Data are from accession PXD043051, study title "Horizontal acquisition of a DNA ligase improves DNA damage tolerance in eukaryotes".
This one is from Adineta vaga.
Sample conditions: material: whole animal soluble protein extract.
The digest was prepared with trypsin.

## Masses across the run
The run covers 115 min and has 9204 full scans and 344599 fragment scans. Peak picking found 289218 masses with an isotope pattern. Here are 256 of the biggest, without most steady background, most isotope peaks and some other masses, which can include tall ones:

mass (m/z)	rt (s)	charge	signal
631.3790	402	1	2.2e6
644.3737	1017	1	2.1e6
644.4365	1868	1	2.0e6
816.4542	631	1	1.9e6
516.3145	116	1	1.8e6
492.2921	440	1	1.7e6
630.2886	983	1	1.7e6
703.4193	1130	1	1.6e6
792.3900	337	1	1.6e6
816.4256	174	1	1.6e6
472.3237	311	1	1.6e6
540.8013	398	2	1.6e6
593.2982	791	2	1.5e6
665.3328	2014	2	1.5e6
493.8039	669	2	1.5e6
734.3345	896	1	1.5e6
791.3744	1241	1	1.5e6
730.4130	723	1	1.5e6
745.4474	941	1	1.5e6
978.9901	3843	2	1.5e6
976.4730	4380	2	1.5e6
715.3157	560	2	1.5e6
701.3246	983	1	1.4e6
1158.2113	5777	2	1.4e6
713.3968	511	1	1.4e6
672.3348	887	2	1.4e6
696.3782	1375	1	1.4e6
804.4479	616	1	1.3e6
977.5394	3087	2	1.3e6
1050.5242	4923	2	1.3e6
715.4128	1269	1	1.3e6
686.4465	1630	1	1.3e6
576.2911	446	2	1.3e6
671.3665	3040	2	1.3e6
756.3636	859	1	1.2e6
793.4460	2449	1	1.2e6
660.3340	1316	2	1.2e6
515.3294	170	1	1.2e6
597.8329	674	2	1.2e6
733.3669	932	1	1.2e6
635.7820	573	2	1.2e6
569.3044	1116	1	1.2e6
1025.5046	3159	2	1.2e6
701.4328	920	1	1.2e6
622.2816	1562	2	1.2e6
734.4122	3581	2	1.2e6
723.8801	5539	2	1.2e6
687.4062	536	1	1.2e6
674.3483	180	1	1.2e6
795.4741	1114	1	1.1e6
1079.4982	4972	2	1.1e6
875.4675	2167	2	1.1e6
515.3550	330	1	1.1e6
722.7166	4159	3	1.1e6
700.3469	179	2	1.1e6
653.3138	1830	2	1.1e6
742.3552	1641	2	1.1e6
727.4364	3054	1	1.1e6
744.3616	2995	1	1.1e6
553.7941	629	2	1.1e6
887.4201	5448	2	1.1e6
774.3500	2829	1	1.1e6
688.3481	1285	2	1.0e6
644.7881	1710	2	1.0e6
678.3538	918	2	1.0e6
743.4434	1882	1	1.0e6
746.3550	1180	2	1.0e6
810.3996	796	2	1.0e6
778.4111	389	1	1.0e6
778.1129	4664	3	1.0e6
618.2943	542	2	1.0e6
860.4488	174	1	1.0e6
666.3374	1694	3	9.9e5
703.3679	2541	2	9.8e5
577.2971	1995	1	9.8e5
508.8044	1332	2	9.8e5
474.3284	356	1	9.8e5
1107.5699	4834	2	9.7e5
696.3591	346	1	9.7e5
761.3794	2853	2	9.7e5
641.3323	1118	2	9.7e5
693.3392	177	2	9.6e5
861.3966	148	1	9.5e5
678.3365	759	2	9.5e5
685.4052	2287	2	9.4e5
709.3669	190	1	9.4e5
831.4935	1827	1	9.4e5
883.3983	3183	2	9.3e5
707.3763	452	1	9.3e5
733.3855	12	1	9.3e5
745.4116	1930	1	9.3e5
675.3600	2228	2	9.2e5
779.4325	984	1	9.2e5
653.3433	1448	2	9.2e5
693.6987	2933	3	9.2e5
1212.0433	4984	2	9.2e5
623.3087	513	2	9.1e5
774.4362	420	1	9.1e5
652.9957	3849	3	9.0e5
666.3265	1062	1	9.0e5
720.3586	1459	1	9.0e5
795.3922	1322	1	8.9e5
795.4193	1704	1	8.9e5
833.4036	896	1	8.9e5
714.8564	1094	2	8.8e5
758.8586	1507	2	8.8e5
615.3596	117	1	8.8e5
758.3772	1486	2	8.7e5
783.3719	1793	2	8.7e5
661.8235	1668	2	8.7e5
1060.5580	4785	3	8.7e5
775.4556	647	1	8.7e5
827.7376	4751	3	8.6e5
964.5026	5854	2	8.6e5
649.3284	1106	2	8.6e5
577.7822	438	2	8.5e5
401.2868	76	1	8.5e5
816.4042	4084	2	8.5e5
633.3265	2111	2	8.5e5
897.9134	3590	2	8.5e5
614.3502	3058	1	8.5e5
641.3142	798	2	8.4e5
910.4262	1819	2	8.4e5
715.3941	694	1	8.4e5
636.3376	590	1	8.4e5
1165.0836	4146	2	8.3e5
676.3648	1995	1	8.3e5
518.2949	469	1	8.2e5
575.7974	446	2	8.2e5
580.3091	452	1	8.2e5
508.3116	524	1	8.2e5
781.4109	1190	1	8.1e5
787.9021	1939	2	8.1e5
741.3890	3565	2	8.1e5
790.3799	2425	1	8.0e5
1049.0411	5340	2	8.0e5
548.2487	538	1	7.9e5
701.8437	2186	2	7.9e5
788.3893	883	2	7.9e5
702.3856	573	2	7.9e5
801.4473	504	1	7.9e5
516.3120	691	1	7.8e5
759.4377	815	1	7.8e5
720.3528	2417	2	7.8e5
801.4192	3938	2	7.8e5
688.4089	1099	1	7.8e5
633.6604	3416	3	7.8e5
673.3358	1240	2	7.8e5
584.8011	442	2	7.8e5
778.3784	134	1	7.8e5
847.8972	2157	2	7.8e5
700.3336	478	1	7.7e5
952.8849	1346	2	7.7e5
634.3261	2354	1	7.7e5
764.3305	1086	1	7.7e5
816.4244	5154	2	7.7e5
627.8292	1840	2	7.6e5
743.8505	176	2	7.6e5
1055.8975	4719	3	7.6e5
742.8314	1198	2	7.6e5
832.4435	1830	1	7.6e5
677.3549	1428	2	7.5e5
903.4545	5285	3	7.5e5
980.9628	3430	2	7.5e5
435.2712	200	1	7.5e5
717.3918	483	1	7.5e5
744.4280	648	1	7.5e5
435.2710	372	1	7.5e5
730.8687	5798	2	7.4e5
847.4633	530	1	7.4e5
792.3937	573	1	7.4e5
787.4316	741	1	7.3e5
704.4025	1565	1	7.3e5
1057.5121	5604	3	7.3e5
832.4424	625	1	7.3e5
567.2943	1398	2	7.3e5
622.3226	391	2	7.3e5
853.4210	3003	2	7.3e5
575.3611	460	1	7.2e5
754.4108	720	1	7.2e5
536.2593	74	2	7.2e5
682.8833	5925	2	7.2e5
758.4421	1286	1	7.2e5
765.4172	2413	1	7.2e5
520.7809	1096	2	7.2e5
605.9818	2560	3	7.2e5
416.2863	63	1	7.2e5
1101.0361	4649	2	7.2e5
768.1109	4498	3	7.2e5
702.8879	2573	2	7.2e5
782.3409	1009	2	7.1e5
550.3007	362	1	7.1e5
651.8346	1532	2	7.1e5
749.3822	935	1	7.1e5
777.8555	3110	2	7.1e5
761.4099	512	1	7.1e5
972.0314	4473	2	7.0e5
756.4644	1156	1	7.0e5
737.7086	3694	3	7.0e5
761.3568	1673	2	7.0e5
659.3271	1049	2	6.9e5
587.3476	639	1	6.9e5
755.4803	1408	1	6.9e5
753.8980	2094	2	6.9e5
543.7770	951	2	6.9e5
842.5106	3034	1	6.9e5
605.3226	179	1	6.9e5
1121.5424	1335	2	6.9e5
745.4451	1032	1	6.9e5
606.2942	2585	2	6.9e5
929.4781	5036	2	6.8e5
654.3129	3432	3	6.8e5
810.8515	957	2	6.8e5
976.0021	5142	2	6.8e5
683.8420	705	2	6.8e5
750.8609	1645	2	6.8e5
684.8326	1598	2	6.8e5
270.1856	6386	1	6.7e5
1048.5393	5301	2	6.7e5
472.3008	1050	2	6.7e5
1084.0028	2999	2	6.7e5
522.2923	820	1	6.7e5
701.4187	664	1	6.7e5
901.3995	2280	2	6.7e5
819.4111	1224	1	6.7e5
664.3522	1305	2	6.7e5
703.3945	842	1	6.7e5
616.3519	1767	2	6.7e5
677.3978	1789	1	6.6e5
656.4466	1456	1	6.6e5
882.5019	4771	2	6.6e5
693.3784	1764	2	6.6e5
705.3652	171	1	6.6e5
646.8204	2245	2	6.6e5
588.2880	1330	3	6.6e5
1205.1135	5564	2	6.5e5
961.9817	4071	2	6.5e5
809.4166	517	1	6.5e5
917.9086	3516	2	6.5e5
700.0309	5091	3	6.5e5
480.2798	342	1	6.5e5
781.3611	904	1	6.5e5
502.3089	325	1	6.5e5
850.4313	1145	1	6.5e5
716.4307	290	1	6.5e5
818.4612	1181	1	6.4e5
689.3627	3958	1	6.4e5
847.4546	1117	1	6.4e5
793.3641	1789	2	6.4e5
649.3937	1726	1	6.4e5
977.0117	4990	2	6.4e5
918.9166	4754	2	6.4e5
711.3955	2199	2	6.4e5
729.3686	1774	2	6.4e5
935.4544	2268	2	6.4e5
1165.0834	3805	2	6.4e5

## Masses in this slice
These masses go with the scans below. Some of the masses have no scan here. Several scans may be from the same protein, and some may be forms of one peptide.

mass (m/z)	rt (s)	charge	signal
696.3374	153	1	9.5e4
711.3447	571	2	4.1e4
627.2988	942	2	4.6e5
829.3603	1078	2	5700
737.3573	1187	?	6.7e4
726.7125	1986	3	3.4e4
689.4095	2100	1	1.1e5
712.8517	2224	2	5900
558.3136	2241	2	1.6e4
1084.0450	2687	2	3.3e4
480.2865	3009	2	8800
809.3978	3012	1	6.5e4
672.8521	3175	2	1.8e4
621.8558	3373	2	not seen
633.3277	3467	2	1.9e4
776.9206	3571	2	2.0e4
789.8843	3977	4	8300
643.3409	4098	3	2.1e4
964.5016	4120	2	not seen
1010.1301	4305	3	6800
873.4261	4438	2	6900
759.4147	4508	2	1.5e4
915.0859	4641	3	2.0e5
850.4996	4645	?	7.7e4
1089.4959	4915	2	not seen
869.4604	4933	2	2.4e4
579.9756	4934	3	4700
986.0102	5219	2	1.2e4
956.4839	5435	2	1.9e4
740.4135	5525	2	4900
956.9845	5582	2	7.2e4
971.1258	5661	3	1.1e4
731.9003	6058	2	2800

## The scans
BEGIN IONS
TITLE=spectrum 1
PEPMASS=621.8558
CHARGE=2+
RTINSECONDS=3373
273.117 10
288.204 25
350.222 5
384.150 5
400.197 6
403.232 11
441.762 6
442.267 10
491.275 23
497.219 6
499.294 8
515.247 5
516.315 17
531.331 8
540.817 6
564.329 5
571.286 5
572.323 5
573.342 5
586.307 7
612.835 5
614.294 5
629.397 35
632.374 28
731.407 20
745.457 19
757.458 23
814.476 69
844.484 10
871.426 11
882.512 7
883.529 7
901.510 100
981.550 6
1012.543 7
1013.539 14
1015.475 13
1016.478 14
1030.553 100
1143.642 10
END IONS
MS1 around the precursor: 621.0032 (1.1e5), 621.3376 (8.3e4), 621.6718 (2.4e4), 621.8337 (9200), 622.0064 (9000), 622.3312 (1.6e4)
Likeliest peptide: VLESGQLLDIR, 99%
Ions assigned:
288.204  y(2)
403.232  y(3)
516.315  y(4)
629.397  y(5)
757.458  y(6)
814.476  y(7)
901.510  y(8)
1030.553  y(9)
1143.642  y(10)
572.323  y(10)++
499.294  y(4)-NH3
1012.543  y(9)-H2O
1013.539  y(9)-NH3

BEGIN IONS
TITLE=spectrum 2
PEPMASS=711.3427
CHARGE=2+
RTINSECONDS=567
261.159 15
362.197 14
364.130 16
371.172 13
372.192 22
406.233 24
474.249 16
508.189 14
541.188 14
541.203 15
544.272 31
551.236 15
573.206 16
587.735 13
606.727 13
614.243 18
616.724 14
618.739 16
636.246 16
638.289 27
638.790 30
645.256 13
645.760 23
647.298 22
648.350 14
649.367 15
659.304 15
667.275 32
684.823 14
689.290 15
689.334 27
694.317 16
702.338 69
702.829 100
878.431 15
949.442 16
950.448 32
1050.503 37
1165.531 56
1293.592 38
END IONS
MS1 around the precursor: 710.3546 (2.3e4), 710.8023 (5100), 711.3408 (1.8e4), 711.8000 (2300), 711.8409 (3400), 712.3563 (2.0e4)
Likeliest peptide: KQDTADDDLTATK, 99%
Ions assigned:
648.350  y(6)
878.431  y(8)
949.442  y(9)
1050.503  y(10)
1165.531  y(11)
1293.592  y(12)
647.298  y(12)++
372.192  b(3)
544.272  b(5)
659.304  b(6)
638.289  b(12)++
638.790  y(12)-NH3++
702.338  p-H2O++
702.829  p-NH3++

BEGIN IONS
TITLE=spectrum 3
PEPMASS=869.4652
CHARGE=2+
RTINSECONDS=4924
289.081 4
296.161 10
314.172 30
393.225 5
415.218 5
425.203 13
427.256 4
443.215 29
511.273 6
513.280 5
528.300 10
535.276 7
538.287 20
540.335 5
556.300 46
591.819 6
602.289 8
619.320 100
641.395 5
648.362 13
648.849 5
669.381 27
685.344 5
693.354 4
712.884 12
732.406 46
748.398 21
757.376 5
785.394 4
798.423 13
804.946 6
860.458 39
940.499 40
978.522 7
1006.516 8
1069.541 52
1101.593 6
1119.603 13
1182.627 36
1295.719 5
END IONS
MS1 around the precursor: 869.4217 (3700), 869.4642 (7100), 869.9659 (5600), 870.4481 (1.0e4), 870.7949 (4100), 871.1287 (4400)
Likeliest peptide: unknown

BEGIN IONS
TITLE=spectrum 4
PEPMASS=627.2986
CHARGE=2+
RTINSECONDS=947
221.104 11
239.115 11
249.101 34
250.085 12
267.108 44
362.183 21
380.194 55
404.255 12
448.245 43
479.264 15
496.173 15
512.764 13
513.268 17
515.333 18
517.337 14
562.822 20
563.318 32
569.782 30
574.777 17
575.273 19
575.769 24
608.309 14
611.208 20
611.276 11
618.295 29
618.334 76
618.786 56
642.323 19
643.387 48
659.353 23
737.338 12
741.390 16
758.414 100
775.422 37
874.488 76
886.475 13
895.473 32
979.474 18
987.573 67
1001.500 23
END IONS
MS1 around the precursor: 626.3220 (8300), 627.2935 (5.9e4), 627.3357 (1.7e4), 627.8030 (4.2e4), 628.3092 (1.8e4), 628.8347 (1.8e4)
Likeliest peptide: DNDHEQNLLR, 70%
Ions assigned:
515.333  y(4)
643.387  y(5)
512.764  y(8)++
569.782  y(9)++
611.208  b(5)
618.295  p-H2O++
618.786  p-NH3++
513.268  y(8)++ M+1

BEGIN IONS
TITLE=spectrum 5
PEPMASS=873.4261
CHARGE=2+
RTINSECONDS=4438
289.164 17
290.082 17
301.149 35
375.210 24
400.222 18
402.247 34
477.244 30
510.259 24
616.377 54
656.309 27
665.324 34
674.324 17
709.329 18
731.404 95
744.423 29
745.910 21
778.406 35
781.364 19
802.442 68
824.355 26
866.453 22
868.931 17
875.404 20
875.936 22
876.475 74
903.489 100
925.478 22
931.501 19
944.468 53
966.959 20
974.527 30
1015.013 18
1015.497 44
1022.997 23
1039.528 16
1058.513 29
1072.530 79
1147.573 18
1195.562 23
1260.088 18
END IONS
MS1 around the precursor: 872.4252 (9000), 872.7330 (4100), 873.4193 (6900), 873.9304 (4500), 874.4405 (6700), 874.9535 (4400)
Likeliest peptide: GGLMSFNNFLSTSTNR, 85%
Ions assigned:
289.164  y(2)
477.244  y(4)
665.324  y(6)
778.406  y(7)
925.478  y(8)
1039.528  y(9)

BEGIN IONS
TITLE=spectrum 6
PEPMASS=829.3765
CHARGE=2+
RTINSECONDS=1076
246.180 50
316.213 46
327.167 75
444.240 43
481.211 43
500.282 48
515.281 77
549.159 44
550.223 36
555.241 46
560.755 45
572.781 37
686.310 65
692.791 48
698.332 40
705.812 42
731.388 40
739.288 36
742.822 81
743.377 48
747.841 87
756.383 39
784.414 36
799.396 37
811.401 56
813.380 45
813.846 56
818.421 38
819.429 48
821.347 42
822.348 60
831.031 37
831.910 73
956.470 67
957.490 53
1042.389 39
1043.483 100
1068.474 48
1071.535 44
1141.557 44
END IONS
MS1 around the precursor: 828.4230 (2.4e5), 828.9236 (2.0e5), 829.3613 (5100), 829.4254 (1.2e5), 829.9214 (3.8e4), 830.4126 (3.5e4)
Likeliest peptide: YC(+57.02)DDTGKSDEQIVK, 90%
Ions assigned:
246.180  y(2)
731.388  y(6)
818.421  y(7)
747.841  y(13)++

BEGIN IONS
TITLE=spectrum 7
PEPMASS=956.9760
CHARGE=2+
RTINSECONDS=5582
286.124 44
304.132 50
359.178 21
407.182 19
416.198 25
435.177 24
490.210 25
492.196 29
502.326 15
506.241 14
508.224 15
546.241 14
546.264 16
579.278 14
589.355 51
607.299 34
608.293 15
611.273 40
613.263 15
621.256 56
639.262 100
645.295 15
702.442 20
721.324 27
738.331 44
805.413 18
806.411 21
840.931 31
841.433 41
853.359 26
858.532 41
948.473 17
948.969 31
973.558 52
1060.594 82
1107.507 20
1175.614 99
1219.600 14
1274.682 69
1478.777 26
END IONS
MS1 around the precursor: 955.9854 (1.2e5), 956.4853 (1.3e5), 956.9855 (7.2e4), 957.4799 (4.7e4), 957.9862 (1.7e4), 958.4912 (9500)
Likeliest peptide: MTAMGFVDSN(+0.98)GVLSELIK, 99%
Ions assigned:
502.326  y(4)
589.355  y(5)
702.442  y(6)
858.532  y(8)
973.558  y(9)
1060.594  y(10)
1175.614  y(11)
1274.682  y(12)
1478.777  y(14)
805.413  y(15)++
840.931  y(16)++
304.132  b(3)
435.177  b(4)
492.196  b(5)
639.262  b(6)
738.331  b(7)
853.359  b(8)
286.124  b(3)-H2O
621.256  b(6)-H2O
407.182  a(4)
611.273  a(6)
948.473  p-NH3++
841.433  y(16)++ M+1
948.969  p-NH3++ M+1

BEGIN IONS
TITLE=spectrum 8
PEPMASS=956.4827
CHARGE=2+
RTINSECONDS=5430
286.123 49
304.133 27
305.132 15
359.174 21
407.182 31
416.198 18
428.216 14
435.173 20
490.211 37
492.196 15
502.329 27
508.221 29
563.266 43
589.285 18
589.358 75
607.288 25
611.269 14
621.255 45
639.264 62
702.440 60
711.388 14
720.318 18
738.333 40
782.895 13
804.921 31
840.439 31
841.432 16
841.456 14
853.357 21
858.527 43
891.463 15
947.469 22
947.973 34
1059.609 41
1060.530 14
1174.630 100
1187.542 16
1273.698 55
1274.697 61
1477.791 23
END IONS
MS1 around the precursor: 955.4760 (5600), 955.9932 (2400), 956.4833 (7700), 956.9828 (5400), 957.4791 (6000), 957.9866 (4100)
Against scan 7, this peptide measures about 0.99 Da lighter. The peaks in common include that scan's b(5), b(6), b(7), b(8), y(4), y(5), y(6) and y(8). Moved by the same mass, divided by the ion's charge: that scan's y(10) to 1059.609, y(11) to 1174.630, y(12) to 1273.698, y(14) to 1477.791, y(15)++ to 804.921.
Likeliest peptide: MTAMGFVDSNGVLSELIK, 99%
Ions assigned:
502.329  y(4)
589.358  y(5)
702.440  y(6)
858.527  y(8)
1059.609  y(10)
1174.630  y(11)
1273.698  y(12)
1477.791  y(14)
804.921  y(15)++
840.439  y(16)++
304.133  b(3)
435.173  b(4)
492.196  b(5)
639.264  b(6)
738.333  b(7)
853.357  b(8)
286.123  b(3)-H2O
621.255  b(6)-H2O
720.318  b(7)-H2O
407.182  a(4)
611.269  a(6)
947.469  p-H2O++
947.973  p-NH3++
1274.697  y(12) M+1

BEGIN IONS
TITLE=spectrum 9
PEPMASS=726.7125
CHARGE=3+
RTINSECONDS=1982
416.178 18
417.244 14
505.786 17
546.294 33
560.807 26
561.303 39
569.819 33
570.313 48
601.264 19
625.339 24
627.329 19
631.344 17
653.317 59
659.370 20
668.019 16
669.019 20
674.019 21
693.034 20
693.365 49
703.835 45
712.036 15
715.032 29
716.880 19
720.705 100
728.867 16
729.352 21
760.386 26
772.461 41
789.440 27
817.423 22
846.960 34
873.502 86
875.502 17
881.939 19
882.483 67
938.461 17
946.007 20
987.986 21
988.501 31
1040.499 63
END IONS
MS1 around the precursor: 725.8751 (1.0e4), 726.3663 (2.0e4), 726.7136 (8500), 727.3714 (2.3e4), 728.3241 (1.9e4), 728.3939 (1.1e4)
Likeliest peptide: TGEQANKPVDQHTLLENVGK, 99%
Ions assigned:
417.244  y(4)
546.294  y(5)
659.370  y(6)
772.461  y(7)
873.502  y(8)
505.786  y(9)++
569.819  y(10)++
627.329  y(11)++
789.440  y(14)++
946.007  y(17)++
674.019  y(18)+++
693.034  y(19)+++
416.178  b(4)
601.264  b(6)
729.352  b(7)
1040.499  b(10)
653.317  b(12)++
703.835  b(13)++
760.386  b(14)++
938.461  b(17)++
987.986  b(18)++
560.807  y(10)-H2O++
561.303  y(10)-NH3++
716.880  y(13)-NH3++
720.705  p-H2O+++

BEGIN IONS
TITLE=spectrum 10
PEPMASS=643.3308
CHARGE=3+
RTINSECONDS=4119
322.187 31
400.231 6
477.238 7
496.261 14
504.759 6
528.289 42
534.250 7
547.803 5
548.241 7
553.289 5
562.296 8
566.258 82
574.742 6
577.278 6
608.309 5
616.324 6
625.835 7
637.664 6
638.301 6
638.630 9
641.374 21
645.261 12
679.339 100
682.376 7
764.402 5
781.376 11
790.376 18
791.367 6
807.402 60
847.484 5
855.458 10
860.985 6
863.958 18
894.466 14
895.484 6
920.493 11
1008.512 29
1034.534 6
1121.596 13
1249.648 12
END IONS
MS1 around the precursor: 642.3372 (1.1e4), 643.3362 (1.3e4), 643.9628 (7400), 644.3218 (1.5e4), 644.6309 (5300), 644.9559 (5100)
Likeliest peptide: SNTIVHELNLQIEDFR, 99%
Ions assigned:
322.187  y(2)
566.258  y(4)
679.339  y(5)
807.402  y(6)
920.493  y(7)
1034.534  y(8)
863.958  y(14)++
781.376  b(7)
894.466  b(8)
1008.512  b(9)
504.759  b(9)++
1121.596  b(10)
1249.648  b(11)
548.241  y(4)-H2O
790.376  y(6)-NH3
855.458  y(14)-NH3++
616.324  b(11)-H2O++
637.664  p-NH3+++

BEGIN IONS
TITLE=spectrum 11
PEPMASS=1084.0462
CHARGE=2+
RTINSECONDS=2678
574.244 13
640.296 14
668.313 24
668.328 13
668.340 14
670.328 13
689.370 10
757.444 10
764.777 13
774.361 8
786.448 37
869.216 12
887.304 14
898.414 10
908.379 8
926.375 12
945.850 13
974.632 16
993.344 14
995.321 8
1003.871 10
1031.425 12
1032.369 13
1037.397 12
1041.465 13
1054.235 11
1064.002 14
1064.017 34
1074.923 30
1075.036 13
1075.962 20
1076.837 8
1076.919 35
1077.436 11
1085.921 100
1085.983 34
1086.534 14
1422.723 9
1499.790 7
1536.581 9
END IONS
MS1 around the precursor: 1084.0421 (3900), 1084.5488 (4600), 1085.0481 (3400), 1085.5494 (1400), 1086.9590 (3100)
Likeliest peptide: unassigned

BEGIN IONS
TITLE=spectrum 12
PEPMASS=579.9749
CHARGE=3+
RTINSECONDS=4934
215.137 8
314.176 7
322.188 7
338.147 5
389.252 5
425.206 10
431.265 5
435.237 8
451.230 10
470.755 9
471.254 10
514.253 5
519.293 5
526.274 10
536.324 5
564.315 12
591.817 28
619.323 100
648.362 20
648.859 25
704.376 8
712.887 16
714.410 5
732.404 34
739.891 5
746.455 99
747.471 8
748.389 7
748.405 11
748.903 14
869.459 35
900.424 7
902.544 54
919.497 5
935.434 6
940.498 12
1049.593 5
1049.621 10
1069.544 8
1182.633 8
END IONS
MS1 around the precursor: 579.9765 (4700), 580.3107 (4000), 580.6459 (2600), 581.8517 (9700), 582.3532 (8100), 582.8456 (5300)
Likeliest peptide: ELAELVE(+14.02)AHLPEAFR, 75%
Ions assigned:
322.188  y(2)
619.323  y(5)
732.404  y(6)
435.237  y(7)++
940.498  y(8)
470.755  y(8)++
1182.633  y(10)
591.817  y(10)++
648.362  y(11)++
712.887  y(12)++
748.405  y(13)++
314.176  b(3)
869.459  b(8)
704.376  y(12)-NH3++
739.891  y(13)-NH3++
425.206  b(4)-H2O
215.137  a(2)
451.230  int VE(+14.02)AH
471.254  y(8)++ M+1
648.859  y(11)++ M+1
748.903  y(13)++ M+1

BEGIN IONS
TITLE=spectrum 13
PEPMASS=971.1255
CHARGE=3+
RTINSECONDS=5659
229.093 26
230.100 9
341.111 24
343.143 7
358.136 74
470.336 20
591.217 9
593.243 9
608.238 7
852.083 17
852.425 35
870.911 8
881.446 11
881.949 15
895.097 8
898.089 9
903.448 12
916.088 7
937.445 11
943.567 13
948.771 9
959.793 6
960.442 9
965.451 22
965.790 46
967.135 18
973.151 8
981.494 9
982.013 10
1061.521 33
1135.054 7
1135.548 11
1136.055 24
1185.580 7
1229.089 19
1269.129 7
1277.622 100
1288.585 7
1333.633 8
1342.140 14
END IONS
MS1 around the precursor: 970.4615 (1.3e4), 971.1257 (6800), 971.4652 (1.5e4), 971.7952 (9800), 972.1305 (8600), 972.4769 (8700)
Likeliest peptide: NNEPSTFC(+57.02)SIEFFEHELQMTPIIK, 90%
Ions assigned:
470.336  y(4)
943.567  y(8)
881.446  y(14)++
1061.521  y(17)++
1135.054  y(18)++
1185.580  y(19)++
1229.089  y(20)++
1277.622  y(21)++
852.083  y(21)+++
1342.140  y(22)++
895.097  y(22)+++
229.093  b(2)
358.136  b(3)
1333.633  y(22)-NH3++
341.111  b(3)-NH3
965.451  p-NH3+++
593.243  int PSTFC(+57.02)
852.425  y(21)+++ M+1
881.949  y(14)++ M+1
965.790  p-NH3+++ M+1
1135.548  y(18)++ M+1
1136.055  y(18)++ M+2

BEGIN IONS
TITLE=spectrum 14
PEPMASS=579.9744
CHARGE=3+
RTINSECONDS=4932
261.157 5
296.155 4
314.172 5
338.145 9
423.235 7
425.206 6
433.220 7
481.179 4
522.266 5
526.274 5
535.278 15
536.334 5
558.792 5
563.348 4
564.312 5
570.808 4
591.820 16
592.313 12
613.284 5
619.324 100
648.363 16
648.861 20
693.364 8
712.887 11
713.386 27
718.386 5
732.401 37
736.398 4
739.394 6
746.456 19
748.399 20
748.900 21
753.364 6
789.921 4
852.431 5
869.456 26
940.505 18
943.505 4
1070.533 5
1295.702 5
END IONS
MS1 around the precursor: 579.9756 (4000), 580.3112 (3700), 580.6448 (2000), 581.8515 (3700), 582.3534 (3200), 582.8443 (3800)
Likeliest peptide: ELAELVE(+14.02)AHLPEAFR, 60%
Ions assigned:
522.266  y(4)
619.324  y(5)
732.401  y(6)
940.505  y(8)
591.820  y(10)++
1295.702  y(11)
648.363  y(11)++
712.887  y(12)++
748.399  y(13)++
314.172  b(3)
869.456  b(8)
852.431  y(7)-NH3
739.394  y(13)-H2O++
296.155  b(3)-H2O
425.206  b(4)-H2O
648.861  y(11)++ M+1
748.900  y(13)++ M+1

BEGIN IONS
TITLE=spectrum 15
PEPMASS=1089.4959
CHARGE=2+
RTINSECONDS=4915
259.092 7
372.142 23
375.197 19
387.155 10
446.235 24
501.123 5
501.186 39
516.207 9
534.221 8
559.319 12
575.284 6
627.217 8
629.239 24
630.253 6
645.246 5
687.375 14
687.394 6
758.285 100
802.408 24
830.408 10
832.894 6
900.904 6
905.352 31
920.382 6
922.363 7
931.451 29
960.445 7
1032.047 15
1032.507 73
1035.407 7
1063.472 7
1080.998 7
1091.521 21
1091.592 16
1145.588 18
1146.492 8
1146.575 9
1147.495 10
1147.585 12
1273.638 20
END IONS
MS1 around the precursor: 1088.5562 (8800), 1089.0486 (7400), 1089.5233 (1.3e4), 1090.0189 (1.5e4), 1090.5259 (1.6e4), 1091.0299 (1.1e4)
Likeliest peptide: unassigned

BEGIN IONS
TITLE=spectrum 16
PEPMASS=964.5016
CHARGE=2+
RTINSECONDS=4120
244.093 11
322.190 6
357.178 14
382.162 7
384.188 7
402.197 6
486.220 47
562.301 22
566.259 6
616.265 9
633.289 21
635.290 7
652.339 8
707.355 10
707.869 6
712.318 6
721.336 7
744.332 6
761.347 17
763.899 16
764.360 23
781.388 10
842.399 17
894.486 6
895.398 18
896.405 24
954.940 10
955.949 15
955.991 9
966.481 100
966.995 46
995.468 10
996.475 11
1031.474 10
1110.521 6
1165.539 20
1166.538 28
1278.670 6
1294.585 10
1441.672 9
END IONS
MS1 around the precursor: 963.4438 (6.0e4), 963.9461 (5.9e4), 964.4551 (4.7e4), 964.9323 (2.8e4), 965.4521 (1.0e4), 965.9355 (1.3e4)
Same neutral mass as scan 10, at another charge and at about the same time. Shared peaks include that scan's b(7), b(8), y(2) and y(4).
Likeliest peptide: SNTIVHELNLQIEDFR, 70% / SNTVIHELNLQIEDFR, 20%
Ions assigned (best match):
322.190  y(2)
566.259  y(4)
707.355  y(11)++
652.339  b(6)
781.388  b(7)
894.486  b(8)
764.360  b(7)-NH3
955.991  p-NH3++

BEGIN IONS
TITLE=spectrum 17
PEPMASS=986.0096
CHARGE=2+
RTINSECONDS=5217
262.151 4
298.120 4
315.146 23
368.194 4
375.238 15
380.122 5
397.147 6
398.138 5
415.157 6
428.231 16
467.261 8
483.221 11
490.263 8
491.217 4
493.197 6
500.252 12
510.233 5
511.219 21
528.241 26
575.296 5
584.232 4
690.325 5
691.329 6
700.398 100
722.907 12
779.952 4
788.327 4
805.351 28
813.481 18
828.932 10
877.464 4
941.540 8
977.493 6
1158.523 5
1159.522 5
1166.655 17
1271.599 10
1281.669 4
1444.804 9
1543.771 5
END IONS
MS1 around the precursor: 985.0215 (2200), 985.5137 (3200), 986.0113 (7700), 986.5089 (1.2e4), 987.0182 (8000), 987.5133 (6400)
Likeliest peptide: unidentified

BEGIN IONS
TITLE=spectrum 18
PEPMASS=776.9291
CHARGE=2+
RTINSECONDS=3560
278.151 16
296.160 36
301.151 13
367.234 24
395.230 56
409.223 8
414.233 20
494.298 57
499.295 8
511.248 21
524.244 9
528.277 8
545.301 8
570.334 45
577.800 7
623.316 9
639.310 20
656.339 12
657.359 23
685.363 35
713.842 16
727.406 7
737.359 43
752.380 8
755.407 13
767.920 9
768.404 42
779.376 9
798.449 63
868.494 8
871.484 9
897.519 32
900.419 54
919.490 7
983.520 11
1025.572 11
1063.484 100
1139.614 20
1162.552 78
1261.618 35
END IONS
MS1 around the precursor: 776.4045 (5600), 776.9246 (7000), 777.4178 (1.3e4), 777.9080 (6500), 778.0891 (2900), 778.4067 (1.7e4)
Likeliest peptide: KGDLNQVLDALNPR, 99%
Ions assigned:
499.295  y(4)
570.334  y(5)
685.363  y(6)
798.449  y(7)
897.519  y(8)
1025.572  y(9)
1139.614  y(10)
301.151  b(3)
414.233  b(4)
528.277  b(5)
656.339  b(6)
755.407  b(7)
868.494  b(8)
983.520  b(9)
511.248  b(5)-NH3
639.310  b(6)-NH3
727.406  a(7)
767.920  p-H2O++
768.404  p-NH3++

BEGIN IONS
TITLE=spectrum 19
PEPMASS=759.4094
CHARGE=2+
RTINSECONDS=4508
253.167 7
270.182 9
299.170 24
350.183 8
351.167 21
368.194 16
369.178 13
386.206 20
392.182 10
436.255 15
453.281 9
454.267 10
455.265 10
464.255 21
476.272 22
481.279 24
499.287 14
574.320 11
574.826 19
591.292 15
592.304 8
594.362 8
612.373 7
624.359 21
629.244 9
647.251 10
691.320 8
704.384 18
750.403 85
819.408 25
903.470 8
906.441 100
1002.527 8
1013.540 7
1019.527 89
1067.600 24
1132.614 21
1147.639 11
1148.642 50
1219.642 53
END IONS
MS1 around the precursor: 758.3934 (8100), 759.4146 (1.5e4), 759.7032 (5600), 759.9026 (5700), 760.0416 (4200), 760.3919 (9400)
Likeliest peptide: QGISIISDIDDTIK, 99%
Ions assigned:
476.272  y(4)
591.292  y(5)
704.384  y(6)
819.408  y(7)
906.441  y(8)
1019.527  y(9)
1132.614  y(10)
1219.642  y(11)
299.170  b(3)
386.206  b(4)
499.287  b(5)
612.373  b(6)
368.194  b(4)-H2O
369.178  b(4)-NH3
481.279  b(5)-H2O
594.362  b(6)-H2O
750.403  p-H2O++

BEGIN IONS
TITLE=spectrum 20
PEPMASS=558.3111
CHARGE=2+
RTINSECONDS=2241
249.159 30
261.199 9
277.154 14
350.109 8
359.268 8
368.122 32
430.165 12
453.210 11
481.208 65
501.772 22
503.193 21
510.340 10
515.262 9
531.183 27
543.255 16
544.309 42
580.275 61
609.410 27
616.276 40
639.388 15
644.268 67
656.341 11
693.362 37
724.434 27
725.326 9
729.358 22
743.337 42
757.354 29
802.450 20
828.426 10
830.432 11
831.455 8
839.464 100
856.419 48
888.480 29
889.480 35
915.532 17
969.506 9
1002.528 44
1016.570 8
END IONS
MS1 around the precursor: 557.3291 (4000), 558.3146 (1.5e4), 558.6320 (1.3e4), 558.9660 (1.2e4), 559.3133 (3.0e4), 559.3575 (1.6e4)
Likeliest peptide: LYDDHLVLK, 99%
Ions assigned:
359.268  y(3)
609.410  y(5)
724.434  y(6)
839.464  y(7)
1002.528  y(8)
501.772  y(8)++
277.154  b(2)
644.268  b(5)
757.354  b(6)
856.419  b(7)
969.506  b(8)
249.159  a(2)
616.276  a(5)
729.358  a(6)
828.426  a(7)
368.122  int DDH
481.208  int DDHL
531.183  int YDDH

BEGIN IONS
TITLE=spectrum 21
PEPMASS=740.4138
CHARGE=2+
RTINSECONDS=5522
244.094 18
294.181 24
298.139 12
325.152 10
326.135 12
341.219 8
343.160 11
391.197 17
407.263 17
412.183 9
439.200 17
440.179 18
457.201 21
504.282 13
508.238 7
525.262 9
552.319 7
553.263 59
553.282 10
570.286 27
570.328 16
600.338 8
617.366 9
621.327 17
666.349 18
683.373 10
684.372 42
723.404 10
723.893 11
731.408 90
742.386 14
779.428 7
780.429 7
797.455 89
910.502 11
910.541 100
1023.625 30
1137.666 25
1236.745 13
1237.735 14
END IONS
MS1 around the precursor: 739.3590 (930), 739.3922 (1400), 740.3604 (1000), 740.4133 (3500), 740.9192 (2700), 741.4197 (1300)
Likeliest peptide: QDVNLILNYLFK, 99%
Ions assigned:
294.181  y(2)
407.263  y(3)
570.328  y(4)
684.372  y(5)
797.455  y(6)
910.541  y(7)
1023.625  y(8)
1137.666  y(9)
1236.745  y(10)
244.094  b(2)
343.160  b(3)
457.201  b(4)
570.286  b(5)
683.373  b(6)
910.502  b(8)
552.319  y(4)-H2O
780.429  y(6)-NH3
325.152  b(3)-H2O
326.135  b(3)-NH3
439.200  b(4)-H2O
440.179  b(4)-NH3
553.263  b(5)-NH3
666.349  b(6)-NH3
779.428  b(7)-NH3
731.408  p-H2O++
341.219  int NLI
391.197  int LNY
504.282  int ILNY

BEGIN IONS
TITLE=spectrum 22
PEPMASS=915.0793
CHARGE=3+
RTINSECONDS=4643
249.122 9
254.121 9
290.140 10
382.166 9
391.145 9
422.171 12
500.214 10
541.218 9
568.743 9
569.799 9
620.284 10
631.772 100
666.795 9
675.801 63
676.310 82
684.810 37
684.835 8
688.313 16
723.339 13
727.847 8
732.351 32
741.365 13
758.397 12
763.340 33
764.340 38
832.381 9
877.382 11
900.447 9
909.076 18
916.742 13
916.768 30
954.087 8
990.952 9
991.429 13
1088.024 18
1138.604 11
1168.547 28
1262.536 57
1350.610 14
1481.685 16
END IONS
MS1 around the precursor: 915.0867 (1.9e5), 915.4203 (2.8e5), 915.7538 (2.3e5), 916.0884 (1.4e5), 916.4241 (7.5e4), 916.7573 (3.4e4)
Likeliest peptide: FYDFLDHDTITIPSSNNPNFDDR, 90%
Ions assigned:
290.140  y(2)
763.340  y(6)
382.166  y(6)++
877.382  y(7)
991.429  y(8)
1262.536  y(11)
631.772  y(11)++
688.313  y(12)++
684.810  b(11)++
1481.685  b(12)
741.365  b(12)++
990.952  b(17)++
568.743  b(9)-H2O++
1350.610  b(11)-H2O
675.801  b(11)-H2O++
732.351  b(12)-H2O++
909.076  p-H2O+++

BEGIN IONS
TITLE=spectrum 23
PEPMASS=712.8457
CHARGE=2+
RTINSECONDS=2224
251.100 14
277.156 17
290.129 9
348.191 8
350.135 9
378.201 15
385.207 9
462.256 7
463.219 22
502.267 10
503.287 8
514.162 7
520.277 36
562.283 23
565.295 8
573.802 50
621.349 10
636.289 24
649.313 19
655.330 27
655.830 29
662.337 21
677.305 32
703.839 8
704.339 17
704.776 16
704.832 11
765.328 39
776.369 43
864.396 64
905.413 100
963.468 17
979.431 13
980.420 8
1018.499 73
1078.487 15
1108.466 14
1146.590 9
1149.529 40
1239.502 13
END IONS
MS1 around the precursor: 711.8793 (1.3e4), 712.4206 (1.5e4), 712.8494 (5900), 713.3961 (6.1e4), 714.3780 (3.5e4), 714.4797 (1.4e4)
Likeliest peptide: DYKLEVDC(+57.02)VQR, 99%
Ions assigned:
562.283  y(4)
677.305  y(5)
776.369  y(6)
905.413  y(7)
1018.499  y(8)
1146.590  y(9)
573.802  y(9)++
655.330  y(10)++
520.277  b(4)
649.313  b(5)
565.295  y(9)-NH3++
502.267  b(4)-H2O
251.100  a(2)
703.839  p-H2O++
704.339  p-NH3++
655.830  y(10)++ M+1

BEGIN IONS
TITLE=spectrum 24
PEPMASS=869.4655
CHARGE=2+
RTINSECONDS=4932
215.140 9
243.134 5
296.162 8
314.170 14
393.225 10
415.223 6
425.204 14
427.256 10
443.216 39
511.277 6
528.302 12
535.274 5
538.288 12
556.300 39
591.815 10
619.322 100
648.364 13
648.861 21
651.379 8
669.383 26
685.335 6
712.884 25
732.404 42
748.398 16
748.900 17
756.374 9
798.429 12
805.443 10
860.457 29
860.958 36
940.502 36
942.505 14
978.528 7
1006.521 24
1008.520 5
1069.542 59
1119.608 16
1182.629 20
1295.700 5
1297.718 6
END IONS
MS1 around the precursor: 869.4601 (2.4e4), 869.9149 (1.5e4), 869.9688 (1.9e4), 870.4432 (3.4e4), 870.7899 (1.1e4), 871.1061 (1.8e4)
Likeliest peptide: none found

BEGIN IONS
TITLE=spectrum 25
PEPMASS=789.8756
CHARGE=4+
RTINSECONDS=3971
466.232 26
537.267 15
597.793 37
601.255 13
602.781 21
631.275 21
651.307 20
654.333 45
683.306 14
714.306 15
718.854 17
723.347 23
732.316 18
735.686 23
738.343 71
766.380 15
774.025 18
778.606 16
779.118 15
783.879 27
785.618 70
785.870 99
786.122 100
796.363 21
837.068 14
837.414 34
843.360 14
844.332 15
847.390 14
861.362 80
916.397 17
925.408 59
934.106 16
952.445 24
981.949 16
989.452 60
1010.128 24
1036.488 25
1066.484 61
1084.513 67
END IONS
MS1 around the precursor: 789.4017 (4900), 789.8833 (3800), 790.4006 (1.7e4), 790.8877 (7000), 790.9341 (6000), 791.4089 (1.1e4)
Likeliest peptide: unassigned

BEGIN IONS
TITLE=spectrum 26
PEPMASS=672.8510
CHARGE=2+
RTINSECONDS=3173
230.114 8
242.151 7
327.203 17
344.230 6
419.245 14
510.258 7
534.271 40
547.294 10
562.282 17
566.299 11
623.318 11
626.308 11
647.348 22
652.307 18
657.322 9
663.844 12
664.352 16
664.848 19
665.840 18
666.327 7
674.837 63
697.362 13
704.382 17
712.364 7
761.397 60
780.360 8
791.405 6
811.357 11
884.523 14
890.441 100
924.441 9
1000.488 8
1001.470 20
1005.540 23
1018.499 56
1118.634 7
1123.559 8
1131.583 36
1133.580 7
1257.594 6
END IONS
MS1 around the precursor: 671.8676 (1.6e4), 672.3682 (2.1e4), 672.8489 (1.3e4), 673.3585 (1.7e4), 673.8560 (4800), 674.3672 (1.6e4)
Likeliest peptide: VNLQENIDMIR, 99%
Ions assigned:
419.245  y(3)
534.271  y(4)
761.397  y(6)
890.441  y(7)
1018.499  y(8)
1131.583  y(9)
566.299  y(9)++
623.318  y(10)++
327.203  b(3)
1000.488  y(8)-H2O
1001.470  y(8)-NH3
663.844  p-H2O++
242.151  int LQ
664.352  p-H2O++ M+1
664.848  p-H2O++ M+2

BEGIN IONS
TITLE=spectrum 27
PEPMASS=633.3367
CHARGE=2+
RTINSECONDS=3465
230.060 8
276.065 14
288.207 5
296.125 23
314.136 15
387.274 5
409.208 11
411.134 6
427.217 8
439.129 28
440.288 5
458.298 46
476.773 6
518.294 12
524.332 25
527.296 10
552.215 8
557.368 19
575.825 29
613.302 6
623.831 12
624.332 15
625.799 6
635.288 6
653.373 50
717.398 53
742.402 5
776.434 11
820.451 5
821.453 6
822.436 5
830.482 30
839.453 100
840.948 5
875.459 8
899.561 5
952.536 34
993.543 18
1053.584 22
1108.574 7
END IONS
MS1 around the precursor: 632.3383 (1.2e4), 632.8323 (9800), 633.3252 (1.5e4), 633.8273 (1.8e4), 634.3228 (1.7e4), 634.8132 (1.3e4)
Likeliest peptide: DPTLWEHVLR, 75%
Ions assigned:
288.207  y(2)
387.274  y(3)
524.332  y(4)
653.373  y(5)
839.453  y(6)
952.536  y(7)
476.773  y(7)++
1053.584  y(8)
527.296  y(8)++
575.825  y(9)++
314.136  b(3)
427.217  b(4)
613.302  b(5)
821.453  y(6)-H2O
822.436  y(6)-NH3
518.294  y(8)-H2O++
296.125  b(3)-H2O
409.208  b(4)-H2O
624.332  p-H2O++

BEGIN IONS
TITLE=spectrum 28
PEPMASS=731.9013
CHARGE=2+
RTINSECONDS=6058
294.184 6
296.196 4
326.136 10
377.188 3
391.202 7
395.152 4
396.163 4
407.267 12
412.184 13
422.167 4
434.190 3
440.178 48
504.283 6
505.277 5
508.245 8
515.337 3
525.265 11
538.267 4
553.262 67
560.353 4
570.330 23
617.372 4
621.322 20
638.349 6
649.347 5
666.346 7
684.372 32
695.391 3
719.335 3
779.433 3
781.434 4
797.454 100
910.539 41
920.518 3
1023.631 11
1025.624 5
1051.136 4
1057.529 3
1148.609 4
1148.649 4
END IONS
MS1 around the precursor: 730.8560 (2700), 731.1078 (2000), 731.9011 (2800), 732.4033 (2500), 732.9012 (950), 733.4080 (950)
Against scan 21, the neutral mass is about 17.03 Da lighter. The peaks in common include that scan's y(2), y(3), y(4), y(5), y(6), y(7) and y(8). Shifted by that mass: scan 21's b(3) to 326.136, b(4) to 440.178, b(5) to 553.262, b(6) to 666.346.
Likeliest peptide: (-17.03)-QDVNLILNYLFK, 99%
Ions assigned:
294.184  y(2)
407.267  y(3)
570.330  y(4)
684.372  y(5)
797.454  y(6)
910.539  y(7)
1023.631  y(8)
326.136  b(3)
440.178  b(4)
553.262  b(5)
666.346  b(6)
779.433  b(7)
422.167  b(4)-H2O
412.184  a(4)
525.265  a(5)
638.349  a(6)
504.283  int ILNY
538.267  int NYLF

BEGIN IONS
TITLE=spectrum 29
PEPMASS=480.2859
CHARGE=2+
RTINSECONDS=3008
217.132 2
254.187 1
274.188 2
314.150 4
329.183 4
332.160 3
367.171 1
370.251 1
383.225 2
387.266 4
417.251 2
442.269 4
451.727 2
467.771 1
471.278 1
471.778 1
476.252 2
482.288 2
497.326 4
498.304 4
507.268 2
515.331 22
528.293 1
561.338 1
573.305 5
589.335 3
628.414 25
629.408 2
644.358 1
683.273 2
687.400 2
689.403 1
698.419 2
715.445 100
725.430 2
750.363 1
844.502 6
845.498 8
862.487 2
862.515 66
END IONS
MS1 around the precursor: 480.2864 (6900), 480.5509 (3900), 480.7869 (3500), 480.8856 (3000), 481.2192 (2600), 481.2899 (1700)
Likeliest peptide: PFSIQIVR, 99%
Ions assigned:
274.188  y(2)
515.331  y(4)
628.414  y(5)
715.445  y(6)
862.515  y(7)
332.160  b(3)
573.305  b(5)
498.304  y(4)-NH3
698.419  y(6)-NH3
844.502  y(7)-H2O
314.150  b(3)-H2O
217.132  a(2)
471.278  p-H2O++
471.778  p-NH3++
329.183  int SIQ
442.269  int SIQI
476.252  int FSIQ

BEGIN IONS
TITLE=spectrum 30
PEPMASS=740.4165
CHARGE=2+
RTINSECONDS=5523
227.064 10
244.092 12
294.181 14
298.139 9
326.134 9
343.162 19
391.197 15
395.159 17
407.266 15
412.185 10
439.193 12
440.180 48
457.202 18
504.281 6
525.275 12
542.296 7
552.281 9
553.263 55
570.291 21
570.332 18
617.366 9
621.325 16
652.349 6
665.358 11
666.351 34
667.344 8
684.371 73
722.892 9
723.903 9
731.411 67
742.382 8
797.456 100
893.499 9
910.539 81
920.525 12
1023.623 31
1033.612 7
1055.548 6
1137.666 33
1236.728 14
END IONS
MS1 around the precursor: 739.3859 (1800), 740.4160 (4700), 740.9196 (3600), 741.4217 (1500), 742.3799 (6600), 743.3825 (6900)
Same precursor as scan 21 and at about the same time. The peaks in common include that scan's y(3), y(4), y(5), y(6), y(7), y(8), y(9) and y(10).
Likeliest peptide: QDVNLILNYLFK, 99%
Ions assigned:
294.181  y(2)
407.266  y(3)
570.332  y(4)
684.371  y(5)
797.456  y(6)
910.539  y(7)
1023.623  y(8)
1137.666  y(9)
1236.728  y(10)
244.092  b(2)
343.162  b(3)
457.202  b(4)
570.291  b(5)
667.344  y(5)-NH3
227.064  b(2)-NH3
326.134  b(3)-NH3
439.193  b(4)-H2O
440.180  b(4)-NH3
552.281  b(5)-H2O
553.263  b(5)-NH3
665.358  b(6)-H2O
666.351  b(6)-NH3
1055.548  b(9)-H2O
542.296  a(5)
731.411  p-H2O++
391.197  int LNY
504.281  int ILNY

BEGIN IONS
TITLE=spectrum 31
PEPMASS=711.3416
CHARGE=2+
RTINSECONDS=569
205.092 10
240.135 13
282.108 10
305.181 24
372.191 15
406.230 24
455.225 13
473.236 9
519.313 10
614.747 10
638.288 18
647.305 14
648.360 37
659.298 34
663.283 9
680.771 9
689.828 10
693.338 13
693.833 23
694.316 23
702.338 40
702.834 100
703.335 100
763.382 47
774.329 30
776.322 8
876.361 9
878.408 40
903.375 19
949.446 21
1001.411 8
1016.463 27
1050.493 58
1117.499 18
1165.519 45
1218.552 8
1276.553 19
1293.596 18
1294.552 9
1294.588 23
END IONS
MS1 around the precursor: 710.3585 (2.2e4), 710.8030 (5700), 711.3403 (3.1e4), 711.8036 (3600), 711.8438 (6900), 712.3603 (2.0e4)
Same precursor as scan 2 and at about the same time. Recurring here: scan 2's b(3), b(6), b(12)++, y(6), y(9), y(10) and y(11).
Likeliest peptide: KQDTADDDLTATK, 99%
Ions assigned:
648.360  y(6)
763.382  y(7)
878.408  y(8)
949.446  y(9)
1050.493  y(10)
1165.519  y(11)
372.191  b(3)
473.236  b(4)
659.298  b(6)
774.329  b(7)
638.288  b(12)++
1276.553  y(12)-NH3
240.135  b(2)-NH3
455.225  b(4)-H2O
702.338  p-H2O++
702.834  p-NH3++
703.335  p-NH3++ M+1

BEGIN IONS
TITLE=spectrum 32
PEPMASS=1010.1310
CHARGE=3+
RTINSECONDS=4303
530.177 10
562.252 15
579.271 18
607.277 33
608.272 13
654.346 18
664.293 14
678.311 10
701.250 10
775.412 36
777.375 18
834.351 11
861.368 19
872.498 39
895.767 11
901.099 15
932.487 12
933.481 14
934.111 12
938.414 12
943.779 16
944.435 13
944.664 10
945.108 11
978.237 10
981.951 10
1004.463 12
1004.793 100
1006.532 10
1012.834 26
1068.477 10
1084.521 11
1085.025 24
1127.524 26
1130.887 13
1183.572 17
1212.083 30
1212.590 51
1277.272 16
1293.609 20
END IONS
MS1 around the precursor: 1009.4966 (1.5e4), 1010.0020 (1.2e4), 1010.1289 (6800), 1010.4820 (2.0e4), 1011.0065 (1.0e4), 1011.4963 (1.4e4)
Likeliest peptide: none found

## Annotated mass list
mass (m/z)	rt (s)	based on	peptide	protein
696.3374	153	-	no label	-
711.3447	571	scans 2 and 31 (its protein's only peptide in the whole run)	KQDTADDDLTATK	ABC transporter domain-containing protein (A0A814B734) (rests on one peptide)
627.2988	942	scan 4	DNDHEQNLLR (uncertain)	C2 domain-containing protein (A0A814EFP3), if the peptide is right
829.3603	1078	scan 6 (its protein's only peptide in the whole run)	YC(+57.02)DDTGKSDEQIVK	Fanconi-associated nuclease (A0A815C342) (rests on one peptide)
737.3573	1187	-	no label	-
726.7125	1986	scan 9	TGEQANKPVDQHTLLENVGK	Sequestosome-1 (A0A813TXF0)
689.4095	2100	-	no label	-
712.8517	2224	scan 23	DYKLEVDC(+57.02)VQR	C2 domain-containing protein (A0A814EFP3)
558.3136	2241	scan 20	LYDDHLVLK	C2 domain-containing protein (A0A814EFP3)
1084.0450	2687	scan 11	no label	-
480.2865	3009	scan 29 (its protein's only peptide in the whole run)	PFSIQIVR	LIM zinc-binding domain-containing protein (A0A816D7J4) (rests on one peptide)
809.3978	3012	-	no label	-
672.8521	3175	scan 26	VNLQENIDMIR	C2 domain-containing protein (A0A814EFP3)
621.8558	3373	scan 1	VLESGQLLDIR	C2 domain-containing protein (A0A814EFP3)
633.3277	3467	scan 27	DPTLWEHVLR (uncertain)	-
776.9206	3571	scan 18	KGDLNQVLDALNPR	Sequestosome-1 (A0A813TXF0)
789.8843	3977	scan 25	no label	-
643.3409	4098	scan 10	SNTIVHELNLQIEDFR	C2 domain-containing protein (A0A814EFP3)
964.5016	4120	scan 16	SNTIVHELNLQIEDFR (uncertain)	C2 domain-containing protein (A0A814EFP3), if the peptide is right
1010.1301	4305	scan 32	no label	-
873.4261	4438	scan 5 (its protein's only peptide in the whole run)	GGLMSFNNFLSTSTNR	Kinesin light chain (A0A815CRB0) (rests on one peptide)
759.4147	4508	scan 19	QGISIISDIDDTIK	Phosphatidate phosphatase APP1 catalytic domain-containing protein (A0A815MFJ3)
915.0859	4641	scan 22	FYDFLDHDTITIPSSNNPNFDDR	C2 domain-containing protein (A0A814EFP3)
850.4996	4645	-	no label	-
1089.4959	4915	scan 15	no label	-
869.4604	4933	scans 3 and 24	no label	-
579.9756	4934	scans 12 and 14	ELAELVE(+14.02)AHLPEAFR (uncertain)	Sequestosome-1 (A0A813TXF0), if the peptide is right
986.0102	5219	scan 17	no label	-
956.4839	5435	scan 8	MTAMGFVDSNGVLSELIK	Sequestosome-1 (A0A813TXF0)
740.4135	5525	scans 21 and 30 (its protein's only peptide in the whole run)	QDVNLILNYLFK	EF-hand domain-containing protein (A0A814KH80) (rests on one peptide)
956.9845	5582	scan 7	MTAMGFVDSN(+0.98)GVLSELIK	Sequestosome-1 (A0A813TXF0)
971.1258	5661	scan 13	NNEPSTFC(+57.02)SIEFFEHELQMTPIIK	C2 domain-containing protein (A0A814EFP3)
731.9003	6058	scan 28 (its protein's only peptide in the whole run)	(-17.03)-QDVNLILNYLFK	EF-hand domain-containing protein (A0A814KH80) (rests on one peptide)

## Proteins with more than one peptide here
- Scans 1, 10, 13, 20, 22, 23 and 26: 7 peptides of C2 domain-containing protein (EDS130_LOCUS13234, A0A814EFP3, Adineta ricciae). These scans cover residues 47-55, 248-258, 325-340, 513-523, 536-546, 617-640 and 805-827 of its 1300 residues. Scans 4 and 16 may belong here too.
- Scans 7, 8, 9 and 18: 3 peptides of Sequestosome-1 (XAT740_LOCUS3846, A0A813TXF0, Adineta ricciae). These scans cover residues 256-275, 394-411 and 414-427 of its 431 residues. Scans 12 and 14 may belong here too.